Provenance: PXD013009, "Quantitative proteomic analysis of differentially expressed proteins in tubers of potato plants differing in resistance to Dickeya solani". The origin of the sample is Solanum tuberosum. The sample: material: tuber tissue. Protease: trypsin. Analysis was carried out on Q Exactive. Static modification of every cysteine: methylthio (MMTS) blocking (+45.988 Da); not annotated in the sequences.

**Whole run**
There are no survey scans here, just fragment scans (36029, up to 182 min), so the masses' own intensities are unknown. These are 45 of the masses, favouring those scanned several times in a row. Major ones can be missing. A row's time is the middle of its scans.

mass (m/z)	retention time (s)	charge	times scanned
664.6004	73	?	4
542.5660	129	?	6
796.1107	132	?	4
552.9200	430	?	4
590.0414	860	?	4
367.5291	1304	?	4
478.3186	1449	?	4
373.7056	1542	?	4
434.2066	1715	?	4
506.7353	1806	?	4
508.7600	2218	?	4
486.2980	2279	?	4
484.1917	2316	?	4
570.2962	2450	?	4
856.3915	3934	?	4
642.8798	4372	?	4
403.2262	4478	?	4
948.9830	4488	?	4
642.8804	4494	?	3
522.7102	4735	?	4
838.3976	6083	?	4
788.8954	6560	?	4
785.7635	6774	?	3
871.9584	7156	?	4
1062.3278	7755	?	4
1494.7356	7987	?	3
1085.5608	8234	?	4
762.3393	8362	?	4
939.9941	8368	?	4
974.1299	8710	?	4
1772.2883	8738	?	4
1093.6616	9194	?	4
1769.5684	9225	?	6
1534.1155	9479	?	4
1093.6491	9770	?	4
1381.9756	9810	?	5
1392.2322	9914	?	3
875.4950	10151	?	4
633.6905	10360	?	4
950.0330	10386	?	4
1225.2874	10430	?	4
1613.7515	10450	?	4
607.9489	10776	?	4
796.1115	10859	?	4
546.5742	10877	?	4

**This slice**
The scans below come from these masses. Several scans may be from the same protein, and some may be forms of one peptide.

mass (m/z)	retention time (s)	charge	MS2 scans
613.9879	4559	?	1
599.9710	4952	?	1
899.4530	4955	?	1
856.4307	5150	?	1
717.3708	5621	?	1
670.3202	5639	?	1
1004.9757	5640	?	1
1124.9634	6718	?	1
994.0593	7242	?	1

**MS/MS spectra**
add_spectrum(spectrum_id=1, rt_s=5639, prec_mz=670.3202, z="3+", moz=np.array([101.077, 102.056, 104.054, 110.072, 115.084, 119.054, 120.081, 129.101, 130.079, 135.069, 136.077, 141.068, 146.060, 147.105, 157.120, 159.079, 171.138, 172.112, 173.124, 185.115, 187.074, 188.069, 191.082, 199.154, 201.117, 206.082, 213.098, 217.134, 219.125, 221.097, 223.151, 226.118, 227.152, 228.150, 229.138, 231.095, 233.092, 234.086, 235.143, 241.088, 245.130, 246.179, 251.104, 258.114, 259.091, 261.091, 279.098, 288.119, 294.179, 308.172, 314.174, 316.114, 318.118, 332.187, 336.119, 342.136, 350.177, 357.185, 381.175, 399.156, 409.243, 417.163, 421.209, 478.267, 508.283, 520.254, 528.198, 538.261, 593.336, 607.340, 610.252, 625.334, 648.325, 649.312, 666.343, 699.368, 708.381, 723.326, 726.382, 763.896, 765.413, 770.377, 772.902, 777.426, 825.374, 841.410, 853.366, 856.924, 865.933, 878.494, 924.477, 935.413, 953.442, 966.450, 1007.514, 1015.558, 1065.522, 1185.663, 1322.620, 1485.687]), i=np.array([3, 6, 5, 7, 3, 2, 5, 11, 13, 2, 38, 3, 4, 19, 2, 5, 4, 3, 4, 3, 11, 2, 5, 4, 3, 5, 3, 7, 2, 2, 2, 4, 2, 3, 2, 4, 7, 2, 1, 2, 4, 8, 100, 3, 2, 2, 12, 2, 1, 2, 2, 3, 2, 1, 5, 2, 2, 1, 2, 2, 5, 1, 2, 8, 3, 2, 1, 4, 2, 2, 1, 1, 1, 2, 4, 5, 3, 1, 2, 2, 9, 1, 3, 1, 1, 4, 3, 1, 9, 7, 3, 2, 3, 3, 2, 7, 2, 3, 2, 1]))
Potential peptides:
#1 DYGEETEGLHIVQEYVK (confidence 0.99)
Fragment matches: 102.056 [imm E]; 110.072 [imm H]; 129.101 [y1-18]; 136.077 [imm Y]; 246.179 [y2]; 251.104 [a2]; 259.091 [int(EE)]; 279.098 [b2]; 288.119 [int(TEG)]; 308.172 [int(GLH)]; 316.114 [int(GEE)]; 336.119 [b3]; 409.243 [y3]; 417.163 [int(GEET)]; 508.283 [y8^2]; 593.336 [y10^2]; 666.343 [y5]; 699.368 [y12-18^2]; 708.381 [y12^2]; 763.896 [y13-18^2]; 765.413 [y6]; 772.902 [y13^2]; 856.924 [y15-18^2]; 865.933 [y15^2]; 878.494 [y7]; 1015.558 [y8]; 1185.663 [y10]

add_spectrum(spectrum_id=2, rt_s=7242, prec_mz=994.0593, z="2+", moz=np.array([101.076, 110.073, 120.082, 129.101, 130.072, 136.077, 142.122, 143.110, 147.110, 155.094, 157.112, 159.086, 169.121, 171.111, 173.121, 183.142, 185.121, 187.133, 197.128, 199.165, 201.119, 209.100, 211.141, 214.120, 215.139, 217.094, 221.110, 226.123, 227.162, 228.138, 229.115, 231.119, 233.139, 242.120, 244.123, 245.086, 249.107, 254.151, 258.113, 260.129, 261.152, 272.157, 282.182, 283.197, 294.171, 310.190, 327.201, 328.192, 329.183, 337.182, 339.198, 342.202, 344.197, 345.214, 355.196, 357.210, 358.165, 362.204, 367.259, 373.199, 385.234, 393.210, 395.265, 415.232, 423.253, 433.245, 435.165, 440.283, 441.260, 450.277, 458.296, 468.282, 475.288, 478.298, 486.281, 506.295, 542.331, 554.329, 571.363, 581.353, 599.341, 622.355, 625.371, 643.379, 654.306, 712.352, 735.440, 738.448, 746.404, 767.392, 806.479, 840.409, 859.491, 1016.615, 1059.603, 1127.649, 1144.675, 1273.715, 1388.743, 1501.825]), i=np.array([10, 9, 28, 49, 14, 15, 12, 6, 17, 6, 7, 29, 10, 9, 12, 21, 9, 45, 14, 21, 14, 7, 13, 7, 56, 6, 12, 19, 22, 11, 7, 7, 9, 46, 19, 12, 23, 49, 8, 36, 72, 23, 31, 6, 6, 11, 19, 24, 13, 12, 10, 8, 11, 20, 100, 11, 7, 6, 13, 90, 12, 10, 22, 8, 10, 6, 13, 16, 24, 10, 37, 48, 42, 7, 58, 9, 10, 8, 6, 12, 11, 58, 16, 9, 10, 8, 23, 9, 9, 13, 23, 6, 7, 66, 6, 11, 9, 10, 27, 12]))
Potential peptides:
#1 ITGTLIDEQPIAIFTINK (confidence 0.99)
Fragment matches: 120.082 [imm F]; 129.101 [y1-18]; 197.128 [b2-18]; 215.139 [b2]; 254.151 [b3-18]; 261.152 [y2]; 272.157 [b3]; 282.182 [int(PIA)]; 329.183 [int(TIN)]; 342.202 [int(LID)]; 344.197 [int(IFT-18)]; 355.196 [b4-18]; 357.210 [y3-17]; 362.204 [int(IFT)]; 395.265 [int(PIAI)]; 433.245 [int(AIFT)]; 468.282 [b5-18]; 475.288 [y4]; 542.331 [int(PIAIF)]; 622.355 [y5]; 643.379 [int(PIAIFT)]; 735.440 [y6]; 806.479 [y7]; 1016.615 [y9]; 1127.649 [y10-17]; 1144.675 [y10]; 1273.715 [y11]; 1388.743 [y12]; 1501.825 [y13]

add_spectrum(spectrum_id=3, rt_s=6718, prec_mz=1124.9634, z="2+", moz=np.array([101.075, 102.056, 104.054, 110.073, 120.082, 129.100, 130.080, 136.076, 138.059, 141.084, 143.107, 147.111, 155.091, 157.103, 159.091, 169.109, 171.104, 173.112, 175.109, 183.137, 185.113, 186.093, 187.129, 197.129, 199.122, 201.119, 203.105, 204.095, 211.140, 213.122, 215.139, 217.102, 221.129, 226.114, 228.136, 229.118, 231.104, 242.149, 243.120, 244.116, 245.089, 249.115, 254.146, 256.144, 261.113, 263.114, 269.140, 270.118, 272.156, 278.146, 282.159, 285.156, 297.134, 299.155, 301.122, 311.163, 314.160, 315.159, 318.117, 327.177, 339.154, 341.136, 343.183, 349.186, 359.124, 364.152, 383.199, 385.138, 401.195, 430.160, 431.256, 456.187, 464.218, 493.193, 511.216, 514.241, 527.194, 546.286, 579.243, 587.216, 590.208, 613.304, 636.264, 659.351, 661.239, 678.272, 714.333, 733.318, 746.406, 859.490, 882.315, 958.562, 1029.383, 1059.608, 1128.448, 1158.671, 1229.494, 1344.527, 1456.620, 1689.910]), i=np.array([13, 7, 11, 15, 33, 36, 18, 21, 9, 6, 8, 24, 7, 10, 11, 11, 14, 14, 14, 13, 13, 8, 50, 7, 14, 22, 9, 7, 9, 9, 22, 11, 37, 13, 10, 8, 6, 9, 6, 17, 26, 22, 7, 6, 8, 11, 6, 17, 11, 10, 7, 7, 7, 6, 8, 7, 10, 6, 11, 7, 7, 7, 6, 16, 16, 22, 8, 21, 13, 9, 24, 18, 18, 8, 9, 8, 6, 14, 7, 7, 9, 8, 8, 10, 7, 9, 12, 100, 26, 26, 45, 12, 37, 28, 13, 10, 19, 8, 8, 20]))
Potential peptides:
#1 TFDENADGGLTVFCPGDDAMK (confidence 0.99)
Fragment matches: 102.056 [imm E]; 104.054 [imm M]; 120.082 [imm F]; 147.111 [y1]; 221.129 [a2]; 228.136 [int(GGL)]; 349.186 [y3]; 364.152 [b3]; 464.218 [y4]; 493.193 [b4]; 579.243 [y5]; 587.216 [int(PGDDAM)]; 590.208 [b5-17]; 636.264 [y6]; 661.239 [b6-17]; 678.272 [b6]; 733.318 [y7]; 882.315 [y8]; 1029.383 [y9]; 1128.448 [y10]; 1229.494 [y11]; 1456.620 [y14]

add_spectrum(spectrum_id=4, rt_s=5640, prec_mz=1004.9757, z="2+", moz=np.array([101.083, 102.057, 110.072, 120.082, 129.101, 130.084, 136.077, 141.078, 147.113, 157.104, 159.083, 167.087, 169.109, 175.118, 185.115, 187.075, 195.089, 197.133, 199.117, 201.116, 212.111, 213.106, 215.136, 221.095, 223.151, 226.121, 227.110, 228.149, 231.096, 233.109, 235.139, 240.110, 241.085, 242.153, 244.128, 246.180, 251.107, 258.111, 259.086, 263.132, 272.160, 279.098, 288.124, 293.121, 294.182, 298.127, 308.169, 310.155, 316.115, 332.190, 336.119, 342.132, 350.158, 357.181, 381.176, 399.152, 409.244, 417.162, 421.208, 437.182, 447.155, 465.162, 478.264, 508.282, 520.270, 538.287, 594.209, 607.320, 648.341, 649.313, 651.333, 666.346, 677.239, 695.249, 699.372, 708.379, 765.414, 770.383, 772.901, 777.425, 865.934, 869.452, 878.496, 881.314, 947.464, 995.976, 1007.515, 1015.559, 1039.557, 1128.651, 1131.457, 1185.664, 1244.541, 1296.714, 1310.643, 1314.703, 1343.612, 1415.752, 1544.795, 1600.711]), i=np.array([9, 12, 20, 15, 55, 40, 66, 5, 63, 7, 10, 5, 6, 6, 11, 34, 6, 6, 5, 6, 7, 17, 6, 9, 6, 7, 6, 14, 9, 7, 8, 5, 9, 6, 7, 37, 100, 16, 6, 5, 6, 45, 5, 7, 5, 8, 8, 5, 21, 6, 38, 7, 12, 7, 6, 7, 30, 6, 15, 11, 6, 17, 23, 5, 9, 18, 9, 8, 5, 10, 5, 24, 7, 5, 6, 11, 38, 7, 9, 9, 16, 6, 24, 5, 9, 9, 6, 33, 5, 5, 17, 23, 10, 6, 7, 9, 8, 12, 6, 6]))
The same neutral mass as scan 1, at another charge and at about the same time. Shared peaks include that scan's y6, y7, y8, y8^2, y10, y12^2, y13^2 and y15^2.
Potential peptides:
#1 DYGEETEGLHIVQEYVK (confidence 0.99)
Fragment matches: 102.057 [imm E]; 110.072 [imm H]; 129.101 [y1-18]; 136.077 [imm Y]; 147.113 [y1]; 231.096 [int(ET)]; 246.180 [y2]; 258.111 [int(QE)]; 279.098 [b2]; 308.169 [int(GLH)]; 316.115 [int(GEE)]; 336.119 [b3]; 409.244 [y3]; 417.162 [int(GEET)]; 447.155 [b4-18]; 465.162 [b4]; 508.282 [y8^2]; 538.287 [y4]; 594.209 [b5]; 648.341 [y5-18]; 649.313 [y5-17]; 666.346 [y5]; 677.239 [b6-18]; 695.249 [b6]; 699.372 [y12-18^2]; 708.379 [y12^2]; 765.414 [y6]; 772.901 [y13^2]; 865.934 [y15^2]; 878.496 [y7]; 881.314 [b8]; 947.464 [y16^2]; 995.976 [p-18^2]; 1015.559 [y8]; 1131.457 [b10]; 1185.664 [y10]; 1244.541 [b11]; 1314.703 [y11]; 1343.612 [b12]; 1415.752 [y12]; 1544.795 [y13]; 1600.711 [b14]

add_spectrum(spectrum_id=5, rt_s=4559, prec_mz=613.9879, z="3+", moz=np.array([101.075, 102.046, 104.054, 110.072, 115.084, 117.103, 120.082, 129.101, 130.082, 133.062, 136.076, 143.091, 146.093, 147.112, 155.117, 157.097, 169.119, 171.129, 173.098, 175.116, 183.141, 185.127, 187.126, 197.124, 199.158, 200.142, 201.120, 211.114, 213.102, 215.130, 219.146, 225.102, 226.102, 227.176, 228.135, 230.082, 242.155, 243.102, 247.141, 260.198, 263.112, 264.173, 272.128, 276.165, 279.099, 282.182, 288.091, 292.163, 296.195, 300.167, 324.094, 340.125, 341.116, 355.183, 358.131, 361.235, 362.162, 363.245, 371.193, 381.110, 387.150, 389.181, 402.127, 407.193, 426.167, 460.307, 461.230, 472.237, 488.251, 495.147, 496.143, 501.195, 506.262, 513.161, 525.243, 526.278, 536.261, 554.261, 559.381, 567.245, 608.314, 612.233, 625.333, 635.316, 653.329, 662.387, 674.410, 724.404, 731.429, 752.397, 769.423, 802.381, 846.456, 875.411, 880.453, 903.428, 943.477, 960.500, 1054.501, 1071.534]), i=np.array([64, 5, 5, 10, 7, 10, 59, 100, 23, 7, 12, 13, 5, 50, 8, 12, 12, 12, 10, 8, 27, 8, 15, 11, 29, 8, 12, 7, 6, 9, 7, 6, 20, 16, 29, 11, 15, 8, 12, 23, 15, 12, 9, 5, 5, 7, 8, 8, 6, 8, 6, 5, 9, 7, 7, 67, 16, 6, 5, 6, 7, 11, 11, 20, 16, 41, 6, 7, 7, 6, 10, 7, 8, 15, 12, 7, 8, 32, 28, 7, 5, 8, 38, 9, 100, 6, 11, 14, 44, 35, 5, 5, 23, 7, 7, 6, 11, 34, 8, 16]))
Potential peptides:
#1 KYDFVVQNDGDVVTLK (confidence 0.99)
Fragment matches: 120.082 [imm F]; 129.101 [y1-18]; 136.076 [imm Y]; 147.112 [y1]; 260.198 [y2]; 264.173 [a2]; 292.163 [b2]; 371.193 [int(GDVV)]; 387.150 [int(DGDV)]; 389.181 [b3-18]; 402.127 [int(NDGD)]; 407.193 [b3]; 426.167 [int(YDF)]; 460.307 [y4]; 472.237 [y9-17^2]; 554.261 [b4]; 559.381 [y5]; 608.314 [p-17^3]; 625.333 [a5]; 635.316 [b5-18]; 653.329 [b5]; 674.410 [y6]; 724.404 [a6]; 731.429 [y7]; 752.397 [b6]; 846.456 [y8]; 880.453 [b7]; 943.477 [y9-17]; 960.500 [y9]; 1071.534 [y10-17]

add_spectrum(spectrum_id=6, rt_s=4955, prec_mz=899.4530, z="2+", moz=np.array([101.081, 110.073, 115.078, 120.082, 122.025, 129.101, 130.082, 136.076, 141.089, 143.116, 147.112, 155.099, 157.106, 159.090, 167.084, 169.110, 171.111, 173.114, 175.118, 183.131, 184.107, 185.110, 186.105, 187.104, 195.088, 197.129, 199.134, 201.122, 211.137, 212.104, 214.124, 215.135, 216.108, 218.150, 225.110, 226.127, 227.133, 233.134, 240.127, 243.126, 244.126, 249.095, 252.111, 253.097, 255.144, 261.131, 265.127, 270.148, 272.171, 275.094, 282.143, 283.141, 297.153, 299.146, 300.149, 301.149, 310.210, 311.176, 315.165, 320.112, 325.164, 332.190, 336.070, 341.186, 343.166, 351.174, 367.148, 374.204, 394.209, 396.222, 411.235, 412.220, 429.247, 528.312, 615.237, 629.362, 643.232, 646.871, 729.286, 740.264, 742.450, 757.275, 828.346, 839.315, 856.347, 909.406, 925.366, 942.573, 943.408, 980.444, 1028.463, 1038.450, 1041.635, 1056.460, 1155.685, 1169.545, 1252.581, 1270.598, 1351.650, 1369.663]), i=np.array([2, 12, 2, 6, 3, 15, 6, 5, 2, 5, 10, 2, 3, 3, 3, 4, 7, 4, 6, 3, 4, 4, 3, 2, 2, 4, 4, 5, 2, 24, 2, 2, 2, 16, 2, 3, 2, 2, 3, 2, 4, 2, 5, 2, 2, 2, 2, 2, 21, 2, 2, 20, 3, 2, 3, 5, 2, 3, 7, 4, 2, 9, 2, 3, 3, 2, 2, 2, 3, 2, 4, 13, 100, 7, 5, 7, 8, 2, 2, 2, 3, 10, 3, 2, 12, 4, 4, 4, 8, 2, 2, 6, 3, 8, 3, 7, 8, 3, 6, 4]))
Potential peptides:
#1 GLCADHNVSLITVPNAK (confidence 0.99)
Fragment matches: 110.073 [imm H]; 129.101 [y1-18]; 143.116 [a2]; 147.112 [y1]; 171.111 [b2]; 184.107 [int(PN-28)]; 197.129 [int(VP)]; 201.122 [y2-17]; 212.104 [int(PN)]; 218.150 [y2]; 252.111 [int(HN)]; 283.141 [int(PNA)]; 301.149 [int(NVS)]; 315.165 [y3-17]; 320.112 [b3]; 332.190 [y3]; 336.070 [int(CAD)]; 411.235 [y4-18]; 412.220 [y4-17]; 429.247 [y4]; 528.312 [y5]; 615.237 [a6]; 629.362 [y6]; 643.232 [b6]; 646.871 [y12^2]; 729.286 [a7]; 740.264 [b7-17]; 742.450 [y7]; 757.275 [b7]; 828.346 [a8]; 839.315 [b8-17]; 856.347 [b8]; 925.366 [b9-18]; 942.573 [y9]; 1028.463 [a10]; 1038.450 [b10-18]; 1041.635 [y10]; 1056.460 [b10]; 1155.685 [y11]; 1169.545 [b11]; 1252.581 [b12-18]; 1270.598 [b12]; 1351.650 [b13-18]; 1369.663 [b13]

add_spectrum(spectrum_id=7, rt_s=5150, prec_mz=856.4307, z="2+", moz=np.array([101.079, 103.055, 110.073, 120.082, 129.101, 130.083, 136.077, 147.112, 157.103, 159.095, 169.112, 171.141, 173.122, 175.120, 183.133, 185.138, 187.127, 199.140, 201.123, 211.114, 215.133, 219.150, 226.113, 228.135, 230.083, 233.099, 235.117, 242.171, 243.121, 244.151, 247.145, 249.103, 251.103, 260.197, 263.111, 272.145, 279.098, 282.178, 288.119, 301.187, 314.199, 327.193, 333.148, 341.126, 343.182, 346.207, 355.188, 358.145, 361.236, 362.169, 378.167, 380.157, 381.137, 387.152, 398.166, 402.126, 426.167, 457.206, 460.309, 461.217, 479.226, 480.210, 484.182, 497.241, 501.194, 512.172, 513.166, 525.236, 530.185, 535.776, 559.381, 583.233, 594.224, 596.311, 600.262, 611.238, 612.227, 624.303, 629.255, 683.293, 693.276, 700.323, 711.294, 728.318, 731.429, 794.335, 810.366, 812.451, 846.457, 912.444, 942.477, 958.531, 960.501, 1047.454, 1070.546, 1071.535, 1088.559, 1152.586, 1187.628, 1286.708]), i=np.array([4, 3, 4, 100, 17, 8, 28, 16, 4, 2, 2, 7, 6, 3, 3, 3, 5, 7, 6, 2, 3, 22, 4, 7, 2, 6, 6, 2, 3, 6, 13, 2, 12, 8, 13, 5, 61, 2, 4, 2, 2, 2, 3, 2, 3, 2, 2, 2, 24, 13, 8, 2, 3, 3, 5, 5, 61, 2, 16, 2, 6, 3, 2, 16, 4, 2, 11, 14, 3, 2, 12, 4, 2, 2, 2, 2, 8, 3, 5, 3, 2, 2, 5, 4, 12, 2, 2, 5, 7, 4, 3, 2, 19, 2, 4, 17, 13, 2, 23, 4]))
Against scan 5, this peptide measures about 128.10 Da lighter. The peaks in common include that scan's y1, y2, y4, y5, y7, y8 and y9. Shifted by that mass: scan 5's b3 to 279.098 (b2 here), b4 to 426.167 (b3 here), b5 to 525.236 (b4 here), b6 to 624.303 (b5 here).
Potential peptides:
#1 YDFVVQNDGDVVTLK (confidence 0.99)
Fragment matches: 120.082 [imm F]; 129.101 [y1-18]; 136.077 [imm Y]; 147.112 [y1]; 201.123 [int(VT)]; 219.150 [int(FV-28)]; 228.135 [int(VQ)]; 247.145 [int(FV)]; 251.103 [a2]; 260.197 [y2]; 279.098 [b2]; 362.169 [int(DFV)]; 387.152 [int(DGDV)]; 402.126 [int(NDGD)]; 426.167 [b3]; 457.206 [int(VQND)]; 460.309 [y4]; 497.241 [a4]; 525.236 [b4]; 535.776 [y10-18^2]; 559.381 [y5]; 596.311 [a5]; 624.303 [b5]; 731.429 [y7]; 846.457 [y8]; 960.501 [y9]; 1070.546 [y10-18]; 1071.535 [y10-17]; 1088.559 [y10]; 1187.628 [y11]

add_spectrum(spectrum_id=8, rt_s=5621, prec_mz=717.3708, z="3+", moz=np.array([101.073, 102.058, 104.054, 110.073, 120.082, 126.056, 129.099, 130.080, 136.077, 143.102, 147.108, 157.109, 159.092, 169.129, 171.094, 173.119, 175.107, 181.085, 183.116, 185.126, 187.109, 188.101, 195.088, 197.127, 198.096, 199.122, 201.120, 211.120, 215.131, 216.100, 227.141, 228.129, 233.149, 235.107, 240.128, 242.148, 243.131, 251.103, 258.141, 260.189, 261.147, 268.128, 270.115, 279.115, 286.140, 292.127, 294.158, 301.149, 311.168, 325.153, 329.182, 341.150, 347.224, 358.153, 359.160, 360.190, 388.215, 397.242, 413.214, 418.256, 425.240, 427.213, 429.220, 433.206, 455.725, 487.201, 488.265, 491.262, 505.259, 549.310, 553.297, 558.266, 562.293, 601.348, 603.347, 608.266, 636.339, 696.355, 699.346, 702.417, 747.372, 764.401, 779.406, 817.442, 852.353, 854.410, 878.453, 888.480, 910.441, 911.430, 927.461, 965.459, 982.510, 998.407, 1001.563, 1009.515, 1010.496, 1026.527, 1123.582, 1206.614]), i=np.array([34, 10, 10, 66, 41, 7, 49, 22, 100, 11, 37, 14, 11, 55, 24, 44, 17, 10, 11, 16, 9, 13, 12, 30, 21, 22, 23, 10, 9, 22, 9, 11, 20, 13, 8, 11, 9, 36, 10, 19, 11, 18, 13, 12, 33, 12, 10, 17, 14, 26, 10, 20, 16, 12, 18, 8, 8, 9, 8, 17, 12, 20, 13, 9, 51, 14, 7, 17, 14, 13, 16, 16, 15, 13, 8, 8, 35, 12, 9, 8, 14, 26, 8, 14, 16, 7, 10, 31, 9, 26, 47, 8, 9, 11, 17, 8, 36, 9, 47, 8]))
Potential peptides:
#1 QSLLEYHGVPVYQSMASLK (confidence 0.99)
Fragment matches: 104.054 [imm M]; 110.073 [imm H]; 136.077 [imm Y]; 188.101 [a2]; 201.120 [y4-17^2]; 216.100 [b2]; 294.158 [int(HGV)]; 311.168 [b3-18]; 329.182 [b3]; 347.224 [y3]; 358.153 [int(YHG)]; 360.190 [int(PVY)]; 425.240 [b4-17]; 427.213 [b7-18^2]; 455.725 [b8-18^2]; 505.259 [b9-18^2]; 549.310 [y5]; 553.297 [b5-18]; 562.293 [y10^2]; 636.339 [y6]; 747.372 [y7-17]; 764.401 [y7]; 854.410 [b7-17]; 910.441 [b8-18]; 911.430 [b8-17]; 927.461 [y8]; 1009.515 [b9-18]; 1010.496 [b9-17]; 1026.527 [y9]; 1123.582 [y10]; 1206.614 [b11-17]
Another precursor seems to contribute: GDLFLADVNTQLK (2+, m/z 717.39): 286.140 [b3]; 433.206 [b4]; 603.347 [y5]; 702.417 [y6]; 817.442 [y7]; 888.480 [y8]; 1001.563 [y9]

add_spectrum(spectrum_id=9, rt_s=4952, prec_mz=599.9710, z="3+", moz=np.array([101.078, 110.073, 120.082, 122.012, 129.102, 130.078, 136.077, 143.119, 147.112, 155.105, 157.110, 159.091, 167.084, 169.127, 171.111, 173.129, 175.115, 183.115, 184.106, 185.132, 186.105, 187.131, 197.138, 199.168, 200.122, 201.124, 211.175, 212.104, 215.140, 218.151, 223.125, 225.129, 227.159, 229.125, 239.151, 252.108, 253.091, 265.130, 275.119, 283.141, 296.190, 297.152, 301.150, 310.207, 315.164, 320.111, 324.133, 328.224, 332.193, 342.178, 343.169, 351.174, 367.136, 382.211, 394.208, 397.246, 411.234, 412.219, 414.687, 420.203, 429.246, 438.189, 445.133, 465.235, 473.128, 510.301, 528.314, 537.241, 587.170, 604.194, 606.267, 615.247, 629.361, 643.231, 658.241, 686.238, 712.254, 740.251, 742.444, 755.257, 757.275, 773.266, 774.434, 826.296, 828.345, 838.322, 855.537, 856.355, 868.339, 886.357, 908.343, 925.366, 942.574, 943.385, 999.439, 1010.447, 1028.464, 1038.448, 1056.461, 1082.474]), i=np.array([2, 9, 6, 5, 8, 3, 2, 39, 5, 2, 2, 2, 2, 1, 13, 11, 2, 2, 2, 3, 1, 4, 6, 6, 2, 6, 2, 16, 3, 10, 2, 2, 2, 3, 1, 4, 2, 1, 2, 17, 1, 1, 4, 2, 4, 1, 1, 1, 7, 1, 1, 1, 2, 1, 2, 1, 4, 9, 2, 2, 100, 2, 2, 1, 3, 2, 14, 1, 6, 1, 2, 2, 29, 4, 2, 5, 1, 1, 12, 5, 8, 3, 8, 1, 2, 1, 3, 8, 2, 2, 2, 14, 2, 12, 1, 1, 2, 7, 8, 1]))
Same neutral mass as scan 6, in a different charge state and at about the same time. Shared peaks include that scan's y1, y2, y3, y4, y5, y6, y7 and y9.
Potential peptides:
#1 GLCADHNVSLITVPNAK (confidence 0.99)
Fragment matches: 110.073 [imm H]; 129.102 [y1-18]; 143.119 [a2]; 147.112 [y1]; 171.111 [b2]; 201.124 [y2-17]; 212.104 [int(PN)]; 215.140 [int(IT)]; 218.151 [y2]; 252.108 [int(HN)]; 253.091 [int(DH)]; 283.141 [int(PNA)]; 301.150 [int(NVS)]; 315.164 [y3-17]; 320.111 [b3]; 324.133 [int(ADH)]; 328.224 [int(LIT)]; 332.193 [y3]; 367.136 [int(DHN)]; 382.211 [int(VPNA)]; 411.234 [y4-18]; 412.219 [y4-17]; 429.246 [y4]; 473.128 [int(CADH)]; 528.314 [y5]; 629.361 [y6]; 643.231 [b6]; 740.251 [b7-17]; 742.444 [y7]; 757.275 [b7]; 828.345 [a8]; 838.322 [b8-18]; 855.537 [y8]; 856.355 [b8]; 925.366 [b9-18]; 942.574 [y9]; 943.385 [b9]; 1028.464 [a10]; 1038.448 [b10-18]; 1056.461 [b10]

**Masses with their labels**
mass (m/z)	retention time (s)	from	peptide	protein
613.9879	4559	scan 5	KYDFVVQNDGDVVTLK	FAS1 domain-containing protein (A0ABQ7WC80)
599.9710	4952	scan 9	GLCADHNVSLITVPNAK	40S ribosomal protein S12 (A0ABQ7WTF2)
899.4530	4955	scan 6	GLCADHNVSLITVPNAK	40S ribosomal protein S12 (A0ABQ7WTF2)
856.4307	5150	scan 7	YDFVVQNDGDVVTLK	FAS1 domain-containing protein (A0ABQ7WC80)
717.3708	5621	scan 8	QSLLEYHGVPVYQSMASLK	FAS1 domain-containing protein (A0ABQ7WC80)
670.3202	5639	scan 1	DYGEETEGLHIVQEYVK	40S ribosomal protein S12 (A0ABQ7WTF2)
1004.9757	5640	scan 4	DYGEETEGLHIVQEYVK	40S ribosomal protein S12 (A0ABQ7WTF2)
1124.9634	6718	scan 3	TFDENADGGLTVFCPGDDAMK	FAS1 domain-containing protein (A0ABQ7WC80)
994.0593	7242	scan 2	ITGTLIDEQPIAIFTINK	FAS1 domain-containing protein (A0ABQ7WC80)

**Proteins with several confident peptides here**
- Scans 1, 4, 6 and 9: 2 peptides of 40S ribosomal protein S12 (KY290_002837, A0ABQ7WTF2). These scans cover residues 79-95 and 125-141 of its 143 residues.
- Scans 2, 3, 5, 7 and 8: 5 peptides of FAS1 domain-containing protein (KY290_004602, A0ABQ7WC80). These scans cover residues 216-236, 251-269, 285-300 and 308-325 of its 415 residues.